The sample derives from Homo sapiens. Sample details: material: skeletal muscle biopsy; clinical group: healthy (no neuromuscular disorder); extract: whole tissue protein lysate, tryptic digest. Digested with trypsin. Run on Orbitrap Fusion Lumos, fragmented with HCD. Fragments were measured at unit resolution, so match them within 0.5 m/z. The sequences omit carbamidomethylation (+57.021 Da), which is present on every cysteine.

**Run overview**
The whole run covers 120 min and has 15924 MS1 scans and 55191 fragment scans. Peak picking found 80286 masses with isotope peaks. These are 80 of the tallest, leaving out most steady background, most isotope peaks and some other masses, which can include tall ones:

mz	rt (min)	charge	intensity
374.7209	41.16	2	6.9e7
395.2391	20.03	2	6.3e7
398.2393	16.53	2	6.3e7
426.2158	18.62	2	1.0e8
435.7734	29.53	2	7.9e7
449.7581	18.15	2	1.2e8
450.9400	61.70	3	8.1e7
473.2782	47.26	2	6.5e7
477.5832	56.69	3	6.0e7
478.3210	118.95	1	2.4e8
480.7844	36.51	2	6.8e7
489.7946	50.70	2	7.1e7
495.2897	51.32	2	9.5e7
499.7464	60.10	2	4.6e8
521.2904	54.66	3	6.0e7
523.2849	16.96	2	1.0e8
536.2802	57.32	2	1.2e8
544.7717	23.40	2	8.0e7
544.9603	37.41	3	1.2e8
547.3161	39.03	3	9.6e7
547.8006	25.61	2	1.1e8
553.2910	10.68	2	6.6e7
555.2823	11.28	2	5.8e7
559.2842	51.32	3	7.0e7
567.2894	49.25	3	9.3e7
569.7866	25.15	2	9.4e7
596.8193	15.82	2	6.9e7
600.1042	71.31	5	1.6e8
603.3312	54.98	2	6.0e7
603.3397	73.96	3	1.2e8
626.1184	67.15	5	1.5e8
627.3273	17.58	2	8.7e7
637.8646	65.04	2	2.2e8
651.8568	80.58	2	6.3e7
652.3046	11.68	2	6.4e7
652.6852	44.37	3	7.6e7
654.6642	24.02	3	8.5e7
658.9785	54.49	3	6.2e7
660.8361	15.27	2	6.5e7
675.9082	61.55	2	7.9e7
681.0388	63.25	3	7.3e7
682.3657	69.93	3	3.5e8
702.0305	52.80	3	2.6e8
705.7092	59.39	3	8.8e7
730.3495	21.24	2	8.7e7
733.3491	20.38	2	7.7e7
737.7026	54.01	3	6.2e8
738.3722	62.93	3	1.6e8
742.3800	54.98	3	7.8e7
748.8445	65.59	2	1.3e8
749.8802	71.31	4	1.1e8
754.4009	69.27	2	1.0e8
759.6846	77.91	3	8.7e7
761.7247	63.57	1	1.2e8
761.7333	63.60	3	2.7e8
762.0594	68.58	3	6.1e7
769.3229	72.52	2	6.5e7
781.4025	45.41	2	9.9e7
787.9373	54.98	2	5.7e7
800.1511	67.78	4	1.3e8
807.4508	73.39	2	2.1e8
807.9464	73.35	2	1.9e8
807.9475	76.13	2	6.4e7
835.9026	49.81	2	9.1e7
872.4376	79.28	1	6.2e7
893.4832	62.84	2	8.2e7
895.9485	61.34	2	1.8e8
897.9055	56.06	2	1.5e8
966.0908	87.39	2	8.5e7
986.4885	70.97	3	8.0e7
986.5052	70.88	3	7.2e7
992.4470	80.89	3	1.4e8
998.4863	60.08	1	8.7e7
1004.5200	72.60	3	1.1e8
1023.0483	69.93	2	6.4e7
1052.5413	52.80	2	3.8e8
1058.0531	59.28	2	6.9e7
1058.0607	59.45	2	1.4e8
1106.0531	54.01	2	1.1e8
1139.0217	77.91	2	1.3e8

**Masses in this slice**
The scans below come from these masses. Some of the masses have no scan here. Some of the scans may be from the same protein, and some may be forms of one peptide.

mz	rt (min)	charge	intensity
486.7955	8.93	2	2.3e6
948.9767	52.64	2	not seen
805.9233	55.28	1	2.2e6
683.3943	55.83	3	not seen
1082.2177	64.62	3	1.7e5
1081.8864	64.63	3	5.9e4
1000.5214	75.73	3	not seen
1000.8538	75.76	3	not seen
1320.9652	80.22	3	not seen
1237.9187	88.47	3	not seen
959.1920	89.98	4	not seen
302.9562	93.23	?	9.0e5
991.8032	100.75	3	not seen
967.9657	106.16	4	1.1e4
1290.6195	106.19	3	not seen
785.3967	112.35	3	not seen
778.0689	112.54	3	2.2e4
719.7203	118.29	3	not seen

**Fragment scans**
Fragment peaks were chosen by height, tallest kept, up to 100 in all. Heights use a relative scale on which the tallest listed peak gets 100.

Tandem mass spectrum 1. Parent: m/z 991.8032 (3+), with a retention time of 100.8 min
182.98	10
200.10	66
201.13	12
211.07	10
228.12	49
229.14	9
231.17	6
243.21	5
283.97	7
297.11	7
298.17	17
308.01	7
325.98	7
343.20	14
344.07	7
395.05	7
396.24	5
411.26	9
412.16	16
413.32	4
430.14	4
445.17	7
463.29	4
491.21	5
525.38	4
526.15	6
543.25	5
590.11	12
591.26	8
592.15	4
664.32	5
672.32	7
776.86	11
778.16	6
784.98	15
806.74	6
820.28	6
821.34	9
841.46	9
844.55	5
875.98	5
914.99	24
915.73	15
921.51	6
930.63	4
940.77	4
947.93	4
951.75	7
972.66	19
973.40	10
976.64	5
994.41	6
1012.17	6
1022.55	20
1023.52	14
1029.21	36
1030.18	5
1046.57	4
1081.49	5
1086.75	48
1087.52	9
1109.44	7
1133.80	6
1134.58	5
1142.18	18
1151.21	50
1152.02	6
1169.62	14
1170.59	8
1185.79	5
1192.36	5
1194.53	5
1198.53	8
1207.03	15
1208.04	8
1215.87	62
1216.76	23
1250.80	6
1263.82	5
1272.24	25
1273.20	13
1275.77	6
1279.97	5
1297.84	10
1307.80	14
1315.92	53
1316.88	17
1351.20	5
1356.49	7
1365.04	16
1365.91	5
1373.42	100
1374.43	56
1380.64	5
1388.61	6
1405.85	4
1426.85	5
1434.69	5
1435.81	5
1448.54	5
Peak identities:
  200.10 a2+
  211.07 b2-NH3+
  228.12 b2+
  343.20 b3+
  412.16 b4-H2O+
  413.32 b4-H2O+ isotope
  430.14 b4+
  491.21 y4+
  543.25 b5+
  590.11 y5+
  672.32 b6+
  784.98 y13++
  820.28 y7+
  841.46 y14++
  914.99 y15++
  921.51 y8+
  972.66 y16++
  1022.55 y9+
  1023.52 y9+ isotope
  1029.21 y17++
  1086.75 y18++
  1142.18 y19-H2O++
  1151.21 y19++
  1169.62 y10+
  1170.59 y10+ isotope
  1207.03 y20-NH3++ or y20-H2O++
  1215.87 y20++
  1272.24 y21++
  1297.84 y11+
  1315.92 y22++
  1373.42 y23++
Possible identities:
1. NLDSLEEDLDFLRDQFTTTEVNMAR at M+1 (good)
From: Prefoldin subunit 3 (VBP1, P61758)

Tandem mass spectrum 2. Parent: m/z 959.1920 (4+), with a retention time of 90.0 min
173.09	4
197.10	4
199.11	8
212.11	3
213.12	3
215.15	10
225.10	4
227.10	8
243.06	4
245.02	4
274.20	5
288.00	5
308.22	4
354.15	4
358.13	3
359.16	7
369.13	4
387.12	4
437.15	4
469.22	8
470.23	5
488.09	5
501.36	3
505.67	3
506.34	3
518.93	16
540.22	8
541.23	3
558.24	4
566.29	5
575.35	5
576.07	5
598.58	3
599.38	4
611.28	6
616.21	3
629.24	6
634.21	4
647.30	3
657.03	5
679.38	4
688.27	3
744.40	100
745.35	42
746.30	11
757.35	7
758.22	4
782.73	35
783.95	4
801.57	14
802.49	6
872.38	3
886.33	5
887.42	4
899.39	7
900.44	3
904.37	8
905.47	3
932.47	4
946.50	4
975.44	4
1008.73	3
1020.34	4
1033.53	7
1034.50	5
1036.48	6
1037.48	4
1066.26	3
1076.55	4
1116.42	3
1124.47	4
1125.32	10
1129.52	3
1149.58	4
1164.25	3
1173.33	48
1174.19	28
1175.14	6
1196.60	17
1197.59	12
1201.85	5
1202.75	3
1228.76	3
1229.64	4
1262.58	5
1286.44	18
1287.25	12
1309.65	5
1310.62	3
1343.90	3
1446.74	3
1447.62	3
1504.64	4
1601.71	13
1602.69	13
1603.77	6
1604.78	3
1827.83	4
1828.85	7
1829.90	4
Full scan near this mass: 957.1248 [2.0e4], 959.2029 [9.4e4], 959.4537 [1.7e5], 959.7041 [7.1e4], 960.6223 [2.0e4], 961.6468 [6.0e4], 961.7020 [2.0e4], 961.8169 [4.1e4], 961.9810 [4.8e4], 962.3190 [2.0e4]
Peak identities:
  215.15 a2+
  225.10 b2-H2O+
  243.06 b2+
  274.20 y2+
  354.15 b3-H2O+
  469.22 b4-H2O+
  540.22 b5-H2O+
  541.23 b5-H2O+ isotope
  558.24 b5+
  611.28 b6-H2O+
  647.30 y5+
  744.40 y6+
  745.35 y6+ isotope
  757.35 b7+
  782.73 y20+++
  904.37 b8+
  905.47 b8+ isotope
  946.50 y8+
  975.44 b9+
  1033.53 y9+
  1034.50 y9+ isotope
  1076.55 b10+
  1124.47 y19++
  1129.52 b11-H2O+
  1173.33 y20++
  1196.60 y10+
  1197.59 y10+ isotope
  1286.44 y22++
  1309.65 y11+
  1310.62 y11+ isotope
  1343.90 y23++
  1446.74 y12+
  1447.62 y12+ isotope
Possible identities:
1. EIEDAAQFATADPEPPLEELGYHIYSSDPPFEVR at M+1 (fair)
From: Pyruvate dehydrogenase E1 component subunit alpha, somatic form, mitochondrial (PDHA1, P08559), if the peptide is right

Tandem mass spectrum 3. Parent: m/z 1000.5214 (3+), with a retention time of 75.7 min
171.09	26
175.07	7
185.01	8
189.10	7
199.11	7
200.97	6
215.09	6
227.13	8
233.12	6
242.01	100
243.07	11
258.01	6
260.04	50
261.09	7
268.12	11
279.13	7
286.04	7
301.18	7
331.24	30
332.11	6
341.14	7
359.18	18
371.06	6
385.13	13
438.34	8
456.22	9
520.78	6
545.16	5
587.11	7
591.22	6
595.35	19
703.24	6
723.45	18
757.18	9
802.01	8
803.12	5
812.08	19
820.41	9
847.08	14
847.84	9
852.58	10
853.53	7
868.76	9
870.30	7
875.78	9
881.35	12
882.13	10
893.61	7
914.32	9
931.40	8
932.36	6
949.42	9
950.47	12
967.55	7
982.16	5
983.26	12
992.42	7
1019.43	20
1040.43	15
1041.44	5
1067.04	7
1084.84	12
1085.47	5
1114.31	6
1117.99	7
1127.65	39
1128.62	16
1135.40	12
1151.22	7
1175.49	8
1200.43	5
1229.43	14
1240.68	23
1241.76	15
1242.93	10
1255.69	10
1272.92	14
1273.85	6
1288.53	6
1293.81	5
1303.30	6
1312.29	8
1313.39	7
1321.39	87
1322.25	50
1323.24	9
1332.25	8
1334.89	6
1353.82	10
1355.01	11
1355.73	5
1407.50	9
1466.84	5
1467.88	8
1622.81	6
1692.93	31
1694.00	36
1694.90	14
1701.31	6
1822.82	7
Peak identities:
  175.07 y1+
  189.10 b2+
  242.01 b3-H2O+
  260.04 b3+
  331.24 a4+
  341.14 b4-H2O+
  359.18 b4+
  385.13 y3+
  456.22 b5+
  520.78 y9++
  595.35 y5+
  723.45 y6+
  757.18 y20+++
  847.08 y15++
  852.58 y7+
  881.35 y24+++
  914.32 y25+++
  1019.43 y18++
  1040.43 y9+
  1041.44 y9+ isotope
  1084.84 y19++
  1127.65 y10+
  1128.62 y10+ isotope
  1135.40 y20++
  1229.43 y22++
  1240.68 y11+
  1241.76 y11+ isotope
  1272.92 y23++
  1312.29 y24-H2O++
  1321.39 y24++
  1353.82 y12+
  1466.84 y13+
  1692.93 y15+
  1694.00 y15+ isotope
Possible identities:
1. TSAVPSTSTMSQEPELLISGMEKPLPLR (firm)
From: Stimulator of interferon genes protein (STING1, Q86WV6)

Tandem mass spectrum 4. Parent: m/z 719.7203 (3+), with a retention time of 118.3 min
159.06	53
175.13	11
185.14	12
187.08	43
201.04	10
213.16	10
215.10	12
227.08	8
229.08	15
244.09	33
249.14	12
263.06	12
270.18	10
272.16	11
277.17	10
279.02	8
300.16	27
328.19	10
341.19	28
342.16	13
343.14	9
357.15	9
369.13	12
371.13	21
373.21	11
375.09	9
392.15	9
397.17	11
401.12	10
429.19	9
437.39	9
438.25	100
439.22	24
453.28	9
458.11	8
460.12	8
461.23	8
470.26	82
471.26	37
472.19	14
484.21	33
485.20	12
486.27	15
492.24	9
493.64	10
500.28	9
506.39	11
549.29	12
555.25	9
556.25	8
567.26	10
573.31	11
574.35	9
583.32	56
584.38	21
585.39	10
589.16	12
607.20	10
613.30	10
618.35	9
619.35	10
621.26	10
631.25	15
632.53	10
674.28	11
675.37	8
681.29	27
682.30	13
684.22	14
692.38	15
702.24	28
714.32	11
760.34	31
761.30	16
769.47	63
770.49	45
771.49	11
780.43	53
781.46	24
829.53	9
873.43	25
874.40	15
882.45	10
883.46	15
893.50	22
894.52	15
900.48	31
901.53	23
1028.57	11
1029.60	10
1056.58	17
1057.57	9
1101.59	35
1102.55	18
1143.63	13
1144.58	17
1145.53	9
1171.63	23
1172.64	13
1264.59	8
Peak identities:
  159.06 Imm-W
  175.13 y1+
  187.08 a2+
  215.10 b2+
  373.21 y3+
  401.12 b3+
  453.28 y4-NH3+
  470.26 y4+
  484.21 b4-H2O+
  485.20 b4-H2O+ isotope
  583.32 y5+
  584.38 y5+ isotope
  769.47 y6+
  882.45 b8-H2O+ or y7-H2O+
  883.46 y7-NH3+ or b8-NH3+
  900.48 y7+ or b8+
  1028.57 y17++
  1144.58 y9+
  1145.53 y9+ isotope
Possible identities:
1. TLWTVLDAIDQ[Deamidated]MWLPVVR (speculative)
2. TLWTVLDAIDQMWLPVVR at M+1 (speculative)
The 1 Da shift has two readings: isotope or deamidation.
From: Phosphoglycerate mutase 1 (PGAM1, P18669) (or a close relative), if the peptide is right

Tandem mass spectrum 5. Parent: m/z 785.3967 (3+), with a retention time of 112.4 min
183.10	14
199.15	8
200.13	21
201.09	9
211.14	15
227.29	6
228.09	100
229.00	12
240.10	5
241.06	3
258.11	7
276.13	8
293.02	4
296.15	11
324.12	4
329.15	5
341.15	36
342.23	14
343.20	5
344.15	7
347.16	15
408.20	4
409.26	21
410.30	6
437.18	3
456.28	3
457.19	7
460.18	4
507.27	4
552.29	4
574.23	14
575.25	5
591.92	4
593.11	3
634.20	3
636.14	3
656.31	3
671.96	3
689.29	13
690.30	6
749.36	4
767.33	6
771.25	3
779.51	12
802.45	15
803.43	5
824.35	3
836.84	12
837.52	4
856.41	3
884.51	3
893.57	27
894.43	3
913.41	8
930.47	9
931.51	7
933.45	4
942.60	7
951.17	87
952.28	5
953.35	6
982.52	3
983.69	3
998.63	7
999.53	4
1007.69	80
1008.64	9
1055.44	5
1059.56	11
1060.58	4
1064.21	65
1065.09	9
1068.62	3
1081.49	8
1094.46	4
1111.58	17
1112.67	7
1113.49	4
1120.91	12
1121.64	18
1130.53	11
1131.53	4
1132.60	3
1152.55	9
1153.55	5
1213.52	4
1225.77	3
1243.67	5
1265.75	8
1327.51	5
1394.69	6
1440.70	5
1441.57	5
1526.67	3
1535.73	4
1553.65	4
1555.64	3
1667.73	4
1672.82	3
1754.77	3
Peak identities:
  200.13 a2+
  211.14 b2-NH3+
  228.09 b2+
  258.11 y2-H2O+
  276.13 y2+
  324.12 b3-NH3+
  329.15 y3-H2O+
  341.15 b3+
  347.16 y3+
  460.18 y4+
  552.29 b5-NH3+
  574.23 y5+
  575.25 y5+ isotope
  689.29 y6+
  690.30 y6+ isotope
  779.51 p-H2O+++
  802.45 y7+
  803.43 y7+ isotope
  824.35 b14-H2O++
  836.84 y14++
  893.57 y15++
  913.41 y8-NH3+
  930.47 y8+
  951.17 y16++
  982.52 b8+
  1007.69 y17++
  1059.56 y9+
  1060.58 y9+ isotope
  1064.21 y18++
  1094.46 b9-NH3+
  1111.58 b9+
  1112.67 b9+ isotope
  1120.91 y19++
  1130.53 y10+
  1131.53 y10+ isotope
  1243.67 y11+
  1535.73 y13+
  1672.82 y14+
Possible identities:
1. LNLLDLDYELAEQLDNIAEK with a sodium ion in place of a proton (+21.982 Da); the site is not settled (good)
From: Collagen alpha-3(VI) chain (COL6A3, P12111)

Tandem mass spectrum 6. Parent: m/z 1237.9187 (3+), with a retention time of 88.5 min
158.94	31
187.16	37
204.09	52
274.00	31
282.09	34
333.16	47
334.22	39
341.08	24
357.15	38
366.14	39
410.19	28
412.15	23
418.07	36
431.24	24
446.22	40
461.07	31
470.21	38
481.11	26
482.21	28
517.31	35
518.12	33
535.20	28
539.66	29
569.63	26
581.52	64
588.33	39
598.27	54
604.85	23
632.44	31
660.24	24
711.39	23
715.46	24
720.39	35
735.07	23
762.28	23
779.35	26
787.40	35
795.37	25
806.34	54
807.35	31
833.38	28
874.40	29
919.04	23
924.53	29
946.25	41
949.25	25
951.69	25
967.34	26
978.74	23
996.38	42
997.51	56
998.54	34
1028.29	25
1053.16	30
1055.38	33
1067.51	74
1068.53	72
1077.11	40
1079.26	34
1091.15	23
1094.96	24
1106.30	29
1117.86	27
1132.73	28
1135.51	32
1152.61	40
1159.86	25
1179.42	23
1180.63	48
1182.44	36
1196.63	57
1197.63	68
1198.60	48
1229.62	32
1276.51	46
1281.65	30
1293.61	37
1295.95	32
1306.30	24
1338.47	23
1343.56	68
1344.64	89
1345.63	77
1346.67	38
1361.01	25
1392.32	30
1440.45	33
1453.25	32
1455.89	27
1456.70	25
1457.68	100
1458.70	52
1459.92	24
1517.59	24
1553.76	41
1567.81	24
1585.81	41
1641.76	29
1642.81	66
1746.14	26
Peak identities:
  158.94 Imm-W
  333.16 y2+
  446.22 y3+
  517.31 y4+
  588.33 y5+
  806.34 b7+
  807.35 b7+ isotope
  833.38 y7+
  949.25 b8-NH3+
  996.38 y8+
  1067.51 y9+
  1180.63 b10+
  1196.63 y10+
  1293.61 b11+
  1343.56 y11+
  1453.25 y26++
  1456.70 y12+ or b12+
  1641.76 y14+
Possible identities:
1. YNGKDEVCLTLYGDGAANQGQIFEAYNMAALWK at M+1 (good)
From: Pyruvate dehydrogenase E1 component subunit alpha, somatic form, mitochondrial (PDHA1, P08559)

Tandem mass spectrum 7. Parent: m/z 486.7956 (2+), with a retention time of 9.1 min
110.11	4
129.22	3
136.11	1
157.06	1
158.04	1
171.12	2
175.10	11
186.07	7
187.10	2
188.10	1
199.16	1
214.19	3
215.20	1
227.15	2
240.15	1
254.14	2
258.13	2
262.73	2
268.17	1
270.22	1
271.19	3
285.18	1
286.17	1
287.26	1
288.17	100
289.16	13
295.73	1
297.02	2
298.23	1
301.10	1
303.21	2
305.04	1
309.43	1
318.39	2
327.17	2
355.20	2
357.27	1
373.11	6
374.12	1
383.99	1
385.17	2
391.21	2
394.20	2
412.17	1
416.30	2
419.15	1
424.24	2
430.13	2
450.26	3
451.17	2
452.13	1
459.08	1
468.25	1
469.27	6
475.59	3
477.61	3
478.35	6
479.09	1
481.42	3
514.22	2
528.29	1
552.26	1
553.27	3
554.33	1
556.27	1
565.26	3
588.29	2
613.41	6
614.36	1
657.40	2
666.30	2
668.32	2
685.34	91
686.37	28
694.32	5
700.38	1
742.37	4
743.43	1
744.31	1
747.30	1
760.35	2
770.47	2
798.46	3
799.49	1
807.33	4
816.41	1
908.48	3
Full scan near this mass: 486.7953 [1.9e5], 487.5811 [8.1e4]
Peak identities:
  175.10 y1+
  288.17 b2+
  373.11 a3+
  668.32 y5-NH3+
  685.34 y5+
  686.37 y5+ isotope
  798.46 b6+
  799.49 b6+ isotope
Possible identities:
1. WTLIQRR (speculative)

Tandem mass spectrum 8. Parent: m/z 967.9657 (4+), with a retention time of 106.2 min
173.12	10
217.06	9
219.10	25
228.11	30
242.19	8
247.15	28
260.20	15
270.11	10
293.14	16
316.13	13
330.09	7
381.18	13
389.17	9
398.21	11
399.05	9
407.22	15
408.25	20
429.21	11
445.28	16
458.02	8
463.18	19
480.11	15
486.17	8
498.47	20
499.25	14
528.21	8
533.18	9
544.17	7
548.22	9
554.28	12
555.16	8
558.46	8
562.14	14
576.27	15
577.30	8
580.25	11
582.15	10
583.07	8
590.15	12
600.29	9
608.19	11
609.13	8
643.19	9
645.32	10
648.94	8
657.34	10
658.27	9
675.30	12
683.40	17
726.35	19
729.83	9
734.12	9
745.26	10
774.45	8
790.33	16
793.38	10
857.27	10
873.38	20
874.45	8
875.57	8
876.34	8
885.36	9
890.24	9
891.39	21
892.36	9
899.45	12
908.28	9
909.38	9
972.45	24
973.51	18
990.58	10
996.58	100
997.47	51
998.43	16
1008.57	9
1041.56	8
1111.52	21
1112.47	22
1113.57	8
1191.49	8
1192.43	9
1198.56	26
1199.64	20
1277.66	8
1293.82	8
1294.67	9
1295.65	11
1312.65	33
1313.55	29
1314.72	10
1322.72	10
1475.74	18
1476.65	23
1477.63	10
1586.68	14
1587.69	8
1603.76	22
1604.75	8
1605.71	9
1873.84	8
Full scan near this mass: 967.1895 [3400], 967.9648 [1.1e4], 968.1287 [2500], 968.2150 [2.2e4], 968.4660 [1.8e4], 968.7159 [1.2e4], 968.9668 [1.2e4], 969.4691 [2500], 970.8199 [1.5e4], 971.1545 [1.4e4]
Peak identities:
  219.10 a2+
  242.19 y2-H2O+
  247.15 b2+
  260.20 y2+
  316.13 b3-H2O+
  407.22 y3+
  445.28 b4-H2O+
  463.18 b4+
  554.28 y4+
  576.27 b5+
  657.34 b6-H2O+
  675.30 b6+
  683.40 y5+
  790.33 b7+
  873.38 b8-H2O+
  874.45 b8-H2O+ isotope
  891.39 b8+
  892.36 b8+ isotope
  899.45 y7+
  972.45 b9-H2O+
  973.51 b9-H2O+ isotope
  990.58 b9+
  996.58 y8+
  997.47 y8+ isotope
  1041.56 y18-H2O++
  1111.52 y9+
  1198.56 y10+
  1199.64 y10+ isotope
  1312.65 y11+
  1313.55 y11+ isotope
  1475.74 y12+
  1586.68 y13-NH3+
  1587.69 y13-NH3+ isotope
  1603.76 y13+
  1604.75 y13+ isotope
Possible identities:
1. FVSEIVDTVYEDGDSIQVGLVQYNSDPTDEFFLK (firm)
From: Collagen alpha-3(VI) chain (COL6A3, P12111)

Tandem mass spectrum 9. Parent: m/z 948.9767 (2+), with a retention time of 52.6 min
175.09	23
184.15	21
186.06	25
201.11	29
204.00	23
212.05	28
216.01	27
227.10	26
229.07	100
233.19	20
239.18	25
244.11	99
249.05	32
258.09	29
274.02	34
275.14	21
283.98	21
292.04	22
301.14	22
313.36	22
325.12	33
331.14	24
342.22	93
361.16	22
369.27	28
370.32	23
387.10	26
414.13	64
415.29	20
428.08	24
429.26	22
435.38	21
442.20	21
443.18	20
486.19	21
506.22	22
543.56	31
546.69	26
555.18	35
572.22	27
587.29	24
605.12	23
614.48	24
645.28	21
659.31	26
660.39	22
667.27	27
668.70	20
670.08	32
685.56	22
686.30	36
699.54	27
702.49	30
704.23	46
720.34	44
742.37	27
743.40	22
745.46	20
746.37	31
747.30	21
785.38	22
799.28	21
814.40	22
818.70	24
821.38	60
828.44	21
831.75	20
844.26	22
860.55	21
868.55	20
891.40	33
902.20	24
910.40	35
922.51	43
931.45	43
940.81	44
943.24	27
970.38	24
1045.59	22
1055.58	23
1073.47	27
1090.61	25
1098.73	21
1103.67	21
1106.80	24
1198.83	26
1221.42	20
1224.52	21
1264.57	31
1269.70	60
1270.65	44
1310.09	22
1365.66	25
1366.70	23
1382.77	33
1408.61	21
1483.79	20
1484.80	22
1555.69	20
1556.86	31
Peak identities:
  201.11 a2+
  212.05 b2-NH3+
  227.10 y2-NH3+
  229.07 b2+
  244.11 y2+
  325.12 b3-NH3+
  342.22 b3+
  414.13 y4+
  415.29 y4+ isotope
  543.56 y5+
  572.22 b5-H2O+
  614.48 y6+
  659.31 b6-H2O+
  667.27 y7-H2O+
  685.56 y7+
  746.37 b7-H2O+
  940.81 p-NH3++
  1055.58 b10+
  1408.61 y14+
  1483.79 b14+
  1484.80 b14+ isotope
  1555.69 y15+
Possible identities:
1. NNLFTSSAGYR[Deamidated]AAEGIPK (good)
From: Collagen alpha-3(VI) chain (COL6A3, P12111)

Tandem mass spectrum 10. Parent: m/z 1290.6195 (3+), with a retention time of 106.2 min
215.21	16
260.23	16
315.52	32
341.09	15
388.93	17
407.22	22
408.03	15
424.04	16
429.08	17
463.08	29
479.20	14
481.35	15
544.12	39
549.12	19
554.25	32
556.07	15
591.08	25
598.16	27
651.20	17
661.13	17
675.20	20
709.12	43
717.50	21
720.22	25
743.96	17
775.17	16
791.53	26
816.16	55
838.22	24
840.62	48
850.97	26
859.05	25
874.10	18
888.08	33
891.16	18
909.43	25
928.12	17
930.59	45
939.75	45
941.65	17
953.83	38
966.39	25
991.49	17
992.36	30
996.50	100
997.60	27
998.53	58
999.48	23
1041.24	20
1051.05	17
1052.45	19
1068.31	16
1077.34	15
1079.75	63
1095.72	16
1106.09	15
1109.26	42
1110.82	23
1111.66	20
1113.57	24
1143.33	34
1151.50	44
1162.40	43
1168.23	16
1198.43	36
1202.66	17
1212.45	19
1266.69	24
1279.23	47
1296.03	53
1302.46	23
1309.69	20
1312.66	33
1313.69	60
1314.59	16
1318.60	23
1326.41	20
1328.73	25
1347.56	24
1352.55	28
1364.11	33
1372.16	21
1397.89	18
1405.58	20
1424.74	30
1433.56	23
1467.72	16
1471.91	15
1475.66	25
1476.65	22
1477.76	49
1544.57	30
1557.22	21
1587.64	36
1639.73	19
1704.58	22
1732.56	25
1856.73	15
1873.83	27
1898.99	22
Peak identities:
  260.23 y2+
  407.22 y3+
  463.08 b4+
  554.25 y4+
  675.20 b6+
  996.50 y8+
  997.60 y8+ isotope
  1198.43 y10+
  1279.23 b23++
  1312.66 y11+
  1475.66 y12+
  1476.65 y12+ isotope
Possible identities:
1. FVSEIVDTVYEDGDSIQVGLVQYNSDPTDEFFLK at M+1 (tentative)
2. FVSEIVDTVYEDGDSIQVGLVQYN[Deamidated]SDPTDEFFLK (speculative)
3. FVSEIVDTVYEDGDSIQVGLVQ[Deamidated]YNSDPTDEFFLK (speculative)
From: Collagen alpha-3(VI) chain (COL6A3, P12111)

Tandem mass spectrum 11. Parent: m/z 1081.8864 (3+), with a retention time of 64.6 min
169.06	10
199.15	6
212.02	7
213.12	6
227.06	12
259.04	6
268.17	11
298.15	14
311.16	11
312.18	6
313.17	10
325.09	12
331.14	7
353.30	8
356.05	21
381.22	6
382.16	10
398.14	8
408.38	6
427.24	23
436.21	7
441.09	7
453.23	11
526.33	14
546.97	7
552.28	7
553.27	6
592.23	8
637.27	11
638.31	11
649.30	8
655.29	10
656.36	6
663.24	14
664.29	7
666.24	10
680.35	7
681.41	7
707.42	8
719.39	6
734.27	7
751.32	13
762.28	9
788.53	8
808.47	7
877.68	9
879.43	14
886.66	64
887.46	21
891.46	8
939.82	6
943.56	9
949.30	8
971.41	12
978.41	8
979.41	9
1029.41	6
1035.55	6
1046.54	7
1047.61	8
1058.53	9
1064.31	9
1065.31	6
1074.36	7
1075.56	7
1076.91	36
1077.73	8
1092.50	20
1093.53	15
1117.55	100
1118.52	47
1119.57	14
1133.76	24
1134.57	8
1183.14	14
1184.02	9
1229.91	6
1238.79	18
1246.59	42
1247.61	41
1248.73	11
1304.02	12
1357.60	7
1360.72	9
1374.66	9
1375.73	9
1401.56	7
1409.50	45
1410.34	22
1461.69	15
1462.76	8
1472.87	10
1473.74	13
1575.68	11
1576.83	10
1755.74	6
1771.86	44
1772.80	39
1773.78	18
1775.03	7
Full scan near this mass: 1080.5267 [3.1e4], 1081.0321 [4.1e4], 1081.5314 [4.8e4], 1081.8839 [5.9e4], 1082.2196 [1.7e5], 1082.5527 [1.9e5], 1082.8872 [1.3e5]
Peak identities:
  169.06 b2+
  298.15 b3+
  313.17 y3-H2O+
  331.14 y3+
  427.24 b4+
  592.23 y5+
  638.31 b6+
  663.24 y6+
  664.29 y6+ isotope
  734.27 b7-NH3+
  751.32 b7+
  762.28 y7+
  788.53 y14++
  877.68 y16-H2O++
  879.43 b8+
  886.66 y16++
  891.46 y8+
  971.41 y18++
  978.41 b9+
  1058.53 y29+++
  1064.31 b20++
  1076.91 y20++
  1092.50 b10+
  1093.53 b10+ isotope
  1117.55 y10+
  1118.52 y10+ isotope
  1133.76 y21++
  1183.14 y22++
  1246.59 y11+
  1247.61 y11+ isotope
  1304.02 y24++
  1357.60 y12-NH3+
  1360.72 y25++
  1374.66 y12+
  1375.73 y12+ isotope
  1409.50 y26++
  1461.69 y13+
  1462.76 y13+ isotope
  1472.87 b14+
  1473.74 y27++
  1575.68 y14+
  1576.83 y14+ isotope
  1771.86 y16+
  1772.80 y16+ isotope
Possible identities:
1. APEEPNIQVNPLGIPVNSKEPEEVATCVGR (firm)
From: Cell surface glycoprotein MUC18 (MCAM, P43121)

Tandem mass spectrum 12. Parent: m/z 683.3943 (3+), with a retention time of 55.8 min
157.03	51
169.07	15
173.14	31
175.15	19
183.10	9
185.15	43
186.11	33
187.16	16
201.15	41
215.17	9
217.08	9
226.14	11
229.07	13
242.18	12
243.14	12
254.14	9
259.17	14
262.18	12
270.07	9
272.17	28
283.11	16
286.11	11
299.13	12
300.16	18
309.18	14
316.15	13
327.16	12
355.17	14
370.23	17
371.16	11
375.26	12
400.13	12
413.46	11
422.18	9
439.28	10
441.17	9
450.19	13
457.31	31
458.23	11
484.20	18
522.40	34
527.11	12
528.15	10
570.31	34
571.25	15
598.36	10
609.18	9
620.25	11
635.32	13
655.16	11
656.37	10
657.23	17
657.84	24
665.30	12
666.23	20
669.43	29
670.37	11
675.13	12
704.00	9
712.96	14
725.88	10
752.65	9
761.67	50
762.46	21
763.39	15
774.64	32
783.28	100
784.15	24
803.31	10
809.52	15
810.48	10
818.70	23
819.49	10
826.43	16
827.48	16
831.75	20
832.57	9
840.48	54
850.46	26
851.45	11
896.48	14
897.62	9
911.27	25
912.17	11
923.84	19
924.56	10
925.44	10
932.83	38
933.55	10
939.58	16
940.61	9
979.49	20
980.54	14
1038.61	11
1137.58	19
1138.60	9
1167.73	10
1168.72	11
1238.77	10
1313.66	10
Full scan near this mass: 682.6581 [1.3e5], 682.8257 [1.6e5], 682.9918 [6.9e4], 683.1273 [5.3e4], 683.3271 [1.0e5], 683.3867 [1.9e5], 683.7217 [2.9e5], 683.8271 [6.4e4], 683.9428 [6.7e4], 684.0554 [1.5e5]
Peak identities:
  157.03 y1-H2O+ or a2+
  175.15 y1+
  185.15 b2+
  242.18 b3+
  254.14 y2-H2O+
  272.17 y2+
  370.23 b4+
  400.13 y3+
  439.28 y4-H2O+
  441.17 b9++
  457.31 y4+
  458.23 y4+ isotope
  484.20 b5+
  522.40 y14+++
  570.31 y5+
  571.25 y5+ isotope
  665.30 b7-NH3+
  669.43 y6+
  670.37 y6+ isotope
  783.28 y14++
  809.52 y7-NH3+
  826.43 y7+
  840.48 y15++
  932.83 y17++
  939.58 y8+
  940.61 y8+ isotope
  1038.61 y9+
  1167.73 y10+
  1238.77 y11+
Possible identities:
1. ALGQNPTQAEVLR[Deamidated]VLGKPR (good)
From: Myosin light chain 3 (MYL3, P08590)

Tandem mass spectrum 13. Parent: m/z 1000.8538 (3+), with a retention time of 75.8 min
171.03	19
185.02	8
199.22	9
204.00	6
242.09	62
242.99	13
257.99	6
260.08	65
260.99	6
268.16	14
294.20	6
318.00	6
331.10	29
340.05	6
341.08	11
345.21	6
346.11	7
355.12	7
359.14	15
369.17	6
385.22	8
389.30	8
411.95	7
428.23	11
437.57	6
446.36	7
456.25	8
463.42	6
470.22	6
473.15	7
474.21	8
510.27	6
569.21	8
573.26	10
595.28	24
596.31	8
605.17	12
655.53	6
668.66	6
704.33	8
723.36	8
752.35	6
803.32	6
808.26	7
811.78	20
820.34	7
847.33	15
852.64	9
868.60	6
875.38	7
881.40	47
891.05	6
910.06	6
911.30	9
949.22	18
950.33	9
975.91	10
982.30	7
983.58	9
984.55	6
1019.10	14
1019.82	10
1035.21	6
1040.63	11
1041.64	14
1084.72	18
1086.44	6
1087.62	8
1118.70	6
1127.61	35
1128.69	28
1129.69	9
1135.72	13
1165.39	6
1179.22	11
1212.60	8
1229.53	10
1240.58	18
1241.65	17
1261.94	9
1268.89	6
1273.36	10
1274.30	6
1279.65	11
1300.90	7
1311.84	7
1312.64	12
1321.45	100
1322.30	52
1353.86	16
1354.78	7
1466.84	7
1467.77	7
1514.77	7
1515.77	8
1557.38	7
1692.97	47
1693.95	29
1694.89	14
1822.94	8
Peak identities:
  171.03 b2-H2O+
  242.09 b3-H2O+
  260.08 b3+
  341.08 b4-H2O+
  359.14 b4+
  385.22 y3+
  428.23 a5+
  456.25 b5+
  595.28 y5+
  596.31 y5+ isotope
  723.36 y6+
  847.33 y15++
  852.64 y7+
  881.40 y24+++
  911.30 y16++
  975.91 y17++
  983.58 y8+
  984.55 y8+ isotope
  1019.10 y18++
  1040.63 y9+
  1084.72 y19++
  1127.61 y10+
  1128.69 y10+ isotope
  1229.53 y22++
  1240.58 y11+
  1241.65 y11+ isotope
  1312.64 y24-NH3++ or y24-H2O++
  1321.45 y24++
  1353.86 y12+
  1354.78 y12+ isotope
  1466.84 y13+
  1467.77 y13+ isotope
  1692.97 y15+
  1693.95 y15+ isotope
Possible identities:
1. TSAVPSTSTMSQEPELLISGMEKPLPLR at M+1 (good)
From: Stimulator of interferon genes protein (STING1, Q86WV6)

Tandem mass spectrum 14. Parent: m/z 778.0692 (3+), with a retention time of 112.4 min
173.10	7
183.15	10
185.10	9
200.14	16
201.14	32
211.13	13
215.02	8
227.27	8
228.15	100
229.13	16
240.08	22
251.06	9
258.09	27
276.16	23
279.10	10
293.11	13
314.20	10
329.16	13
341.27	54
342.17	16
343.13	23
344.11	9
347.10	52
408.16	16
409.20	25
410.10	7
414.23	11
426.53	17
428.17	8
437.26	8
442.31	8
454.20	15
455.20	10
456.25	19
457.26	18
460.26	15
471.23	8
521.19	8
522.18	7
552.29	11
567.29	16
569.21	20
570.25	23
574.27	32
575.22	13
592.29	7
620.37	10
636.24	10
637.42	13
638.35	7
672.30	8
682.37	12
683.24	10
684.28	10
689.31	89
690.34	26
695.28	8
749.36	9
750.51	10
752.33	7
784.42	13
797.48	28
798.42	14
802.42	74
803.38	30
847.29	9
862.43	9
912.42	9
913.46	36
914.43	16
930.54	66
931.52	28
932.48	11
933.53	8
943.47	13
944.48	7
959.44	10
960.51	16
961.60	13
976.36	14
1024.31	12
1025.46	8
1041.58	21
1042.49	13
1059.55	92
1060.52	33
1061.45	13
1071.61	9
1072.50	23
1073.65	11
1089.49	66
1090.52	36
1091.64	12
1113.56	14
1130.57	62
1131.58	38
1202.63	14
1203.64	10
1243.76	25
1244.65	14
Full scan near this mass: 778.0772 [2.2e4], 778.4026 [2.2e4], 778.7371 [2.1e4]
Against scan 5, this peptide measures about 21.98 Da lighter. Shared peaks include that scan's y4+, y5+, y6+, y7+, y8+, y9+, y10+ and y11+. Shifted by that mass: that scan's b8+ to 960.51, b9+ to 1089.49.
Peak identities:
  200.14 a2+
  211.13 b2-NH3+
  228.15 b2+
  276.16 y2+
  329.16 y3-H2O+
  341.27 b3+
  347.10 y3+
  437.26 b4-NH3+
  442.31 y4-H2O+
  460.26 y4+
  552.29 b5-NH3+
  574.27 y5+
  575.22 y5+ isotope
  637.42 b11++
  672.30 y6-NH3+
  682.37 b6+
  689.31 y6+
  690.34 y6+ isotope
  784.42 y7-H2O+
  797.48 b7+
  798.42 b7+ isotope
  802.42 y7+
  803.38 y7+ isotope
  913.46 y8-NH3+
  914.43 y8-NH3+ isotope
  930.54 y8+
  931.52 y8+ isotope
  943.47 b8-NH3+
  944.48 b8-NH3+ isotope
  960.51 b8+
  1059.55 y9+
  1060.52 y9+ isotope
  1072.50 b9-NH3+
  1073.65 b9-NH3+ isotope
  1089.49 b9+
  1090.52 b9+ isotope
  1113.56 y10-NH3+
  1130.57 y10+
  1131.58 y10+ isotope
  1202.63 b10+
  1203.64 b10+ isotope
  1243.76 y11+
  1244.65 y11+ isotope
Possible identities:
1. LNLLDLDYELAEQLDNIAEK (firm)
From: Collagen alpha-3(VI) chain (COL6A3, P12111)

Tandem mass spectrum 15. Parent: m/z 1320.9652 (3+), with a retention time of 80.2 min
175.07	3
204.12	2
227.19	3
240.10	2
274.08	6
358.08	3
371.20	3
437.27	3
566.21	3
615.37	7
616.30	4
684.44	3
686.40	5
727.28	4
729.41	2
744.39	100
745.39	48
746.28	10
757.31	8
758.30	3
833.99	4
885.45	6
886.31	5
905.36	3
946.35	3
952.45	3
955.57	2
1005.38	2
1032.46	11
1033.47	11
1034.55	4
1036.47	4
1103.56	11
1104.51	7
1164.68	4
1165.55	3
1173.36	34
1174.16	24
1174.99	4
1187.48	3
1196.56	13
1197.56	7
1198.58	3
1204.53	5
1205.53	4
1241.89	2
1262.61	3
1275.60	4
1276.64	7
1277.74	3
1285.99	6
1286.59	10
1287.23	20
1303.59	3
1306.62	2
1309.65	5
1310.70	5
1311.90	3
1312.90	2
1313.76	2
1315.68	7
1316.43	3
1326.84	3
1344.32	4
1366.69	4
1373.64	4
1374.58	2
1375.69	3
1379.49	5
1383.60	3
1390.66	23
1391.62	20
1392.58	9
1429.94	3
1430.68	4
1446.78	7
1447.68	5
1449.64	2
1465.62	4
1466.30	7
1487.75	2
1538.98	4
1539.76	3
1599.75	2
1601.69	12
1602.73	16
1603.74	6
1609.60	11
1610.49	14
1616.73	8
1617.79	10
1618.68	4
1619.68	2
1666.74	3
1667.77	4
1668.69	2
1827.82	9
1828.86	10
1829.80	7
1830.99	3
Peak identities:
  175.07 y1+
  240.10 b2-H2O+
  274.08 y2+
  371.20 b3+
  615.37 b5+
  686.40 b6+
  729.41 a7+
  744.39 y6+
  745.39 y6+ isotope
  757.31 b7+
  758.30 b7+ isotope
  885.45 b8+
  946.35 y8+
  1032.46 b9+
  1033.47 y9+
  1034.55 y9+ isotope
  1103.56 b10+
  1104.51 b10+ isotope
  1173.36 y20++
  1196.56 y10+
  1197.56 y10+ isotope
  1204.53 b11+
  1205.53 b11+ isotope
  1275.60 b12+
  1286.59 y22++
  1309.65 y11+
  1310.70 y11+ isotope
  1326.84 b24++
  1373.64 b13-NH3+
  1374.58 b13-NH3+ isotope
  1390.66 b13+
  1391.62 b13+ isotope
  1446.78 y12+
  1447.68 y12+ isotope
  1487.75 b14+
  1599.75 b15-NH3+
  1602.73 y28++
  1609.60 b29++ or y13+
  1616.73 b15+
  1617.79 b15+ isotope
  1666.74 y14+
Possible identities:
1. KEIEDAAQFATADPEPPLEELGYHIYSSDPPFEVR (firm)
From: Pyruvate dehydrogenase E1 component subunit alpha, somatic form, mitochondrial (PDHA1, P08559)

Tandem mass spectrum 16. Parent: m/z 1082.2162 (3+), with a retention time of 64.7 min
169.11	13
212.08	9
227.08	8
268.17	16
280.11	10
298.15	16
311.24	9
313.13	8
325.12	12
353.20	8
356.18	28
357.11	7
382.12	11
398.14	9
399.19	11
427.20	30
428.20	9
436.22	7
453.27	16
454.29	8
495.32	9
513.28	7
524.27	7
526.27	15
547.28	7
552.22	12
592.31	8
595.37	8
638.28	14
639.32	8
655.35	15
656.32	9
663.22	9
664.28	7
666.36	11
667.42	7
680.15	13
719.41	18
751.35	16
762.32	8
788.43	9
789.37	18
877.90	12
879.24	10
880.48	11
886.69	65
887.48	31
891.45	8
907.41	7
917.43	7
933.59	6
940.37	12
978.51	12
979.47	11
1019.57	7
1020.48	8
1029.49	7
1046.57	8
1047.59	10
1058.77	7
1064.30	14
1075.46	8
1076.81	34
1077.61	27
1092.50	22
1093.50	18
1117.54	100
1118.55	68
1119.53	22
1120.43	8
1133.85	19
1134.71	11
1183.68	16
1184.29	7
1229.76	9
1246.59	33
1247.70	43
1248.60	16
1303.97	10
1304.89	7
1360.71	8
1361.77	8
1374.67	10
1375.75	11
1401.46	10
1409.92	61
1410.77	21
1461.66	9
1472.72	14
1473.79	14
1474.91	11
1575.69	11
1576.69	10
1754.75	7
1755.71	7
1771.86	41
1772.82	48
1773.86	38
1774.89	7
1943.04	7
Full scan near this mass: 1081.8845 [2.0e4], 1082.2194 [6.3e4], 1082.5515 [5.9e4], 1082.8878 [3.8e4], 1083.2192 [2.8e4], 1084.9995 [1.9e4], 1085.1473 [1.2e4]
Peak identities:
  169.11 b2+
  280.11 b3-H2O+
  298.15 b3+
  313.13 y3-H2O+
  399.19 a4+
  427.20 b4+
  428.20 b4+ isotope
  524.27 b5+
  547.28 b10++
  592.31 y5+
  638.28 b6+
  663.22 y6+
  751.35 b7+
  762.32 y7+
  788.43 y14++
  886.69 y16++
  891.45 y8+
  940.37 y26+++
  978.51 b9+
  1020.48 y9+
  1058.77 y29+++
  1075.46 b10-H2O+
  1076.81 y20++
  1117.54 y10+
  1118.55 y10+ isotope
  1183.68 y22++
  1246.59 y11+
  1247.70 y23++
  1360.71 b13+
  1361.77 b13+ isotope
  1374.67 y12+
  1409.92 y26++
  1461.66 y13+
  1575.69 y14+
  1576.69 y14+ isotope
  1754.75 y16-NH3+
  1755.71 y16-NH3+ isotope
  1771.86 y16+
  1772.82 y16+ isotope
Possible identities:
1. APEEPNIQVN[Deamidated]PLGIPVNSKEPEEVATCVGR (speculative)
2. APEEPNIQVNPLGIPVN[Deamidated]SKEPEEVATCVGR (speculative)
3. APEEPNIQVNPLGIPVNSKEPEEVATCVGR at M+1 (speculative)
From: Cell surface glycoprotein MUC18 (MCAM, P43121)

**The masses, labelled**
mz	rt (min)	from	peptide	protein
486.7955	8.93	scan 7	WTLIQRR (only a guess)	-
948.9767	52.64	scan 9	NNLFTSSAGYR[Deamidated]AAEGIPK	COL6A3
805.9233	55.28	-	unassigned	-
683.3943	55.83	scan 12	ALGQNPTQAEVLR[Deamidated]VLGKPR	MYL3
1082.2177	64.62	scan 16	APEEPNIQVN[Deamidated]PLGIPVNSKEPEEVATCVGR (modification uncertain)	MCAM
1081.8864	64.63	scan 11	APEEPNIQVNPLGIPVNSKEPEEVATCVGR	MCAM
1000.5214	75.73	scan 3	TSAVPSTSTMSQEPELLISGMEKPLPLR	STING1
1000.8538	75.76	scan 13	TSAVPSTSTMSQEPELLISGMEKPLPLR at M+1	STING1
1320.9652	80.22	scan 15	KEIEDAAQFATADPEPPLEELGYHIYSSDPPFEVR	PDHA1
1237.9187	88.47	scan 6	YNGKDEVCLTLYGDGAANQGQIFEAYNMAALWK at M+1	PDHA1
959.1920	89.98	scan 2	EIEDAAQFATADPEPPLEELGYHIYSSDPPFEVR at M+1 (uncertain)	PDHA1, if the peptide is right
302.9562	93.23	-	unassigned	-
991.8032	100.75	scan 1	NLDSLEEDLDFLRDQFTTTEVNMAR at M+1	VBP1
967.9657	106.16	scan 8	FVSEIVDTVYEDGDSIQVGLVQYNSDPTDEFFLK	COL6A3
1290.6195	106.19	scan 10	FVSEIVDTVYEDGDSIQVGLVQYNSDPTDEFFLK at M+1 (modification uncertain)	COL6A3
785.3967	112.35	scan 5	LNLLDLDYELAEQLDNIAEK plus a sodium ion in place of a proton (+21.982 Da), site not determined	COL6A3
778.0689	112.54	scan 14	LNLLDLDYELAEQLDNIAEK	COL6A3
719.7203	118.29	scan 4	TLWTVLDAIDQ[Deamidated]MWLPVVR (only a guess)	PGAM1 (or a close relative), if the peptide is right

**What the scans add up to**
- Scans 5, 8, 9, 10 and 14: 3 peptides of Collagen alpha-3(VI) chain (COL6A3, P12111). These scans cover residues 534-551, 1661-1694 and 2008-2027 of its 3177 residues.
- Scans 6 and 15: 2 peptides of Pyruvate dehydrogenase E1 component subunit alpha, somatic form, mitochondrial (PDHA1, P08559). These scans cover residues 183-215 and 344-378 of its 390 residues. Scan 2 may belong here too.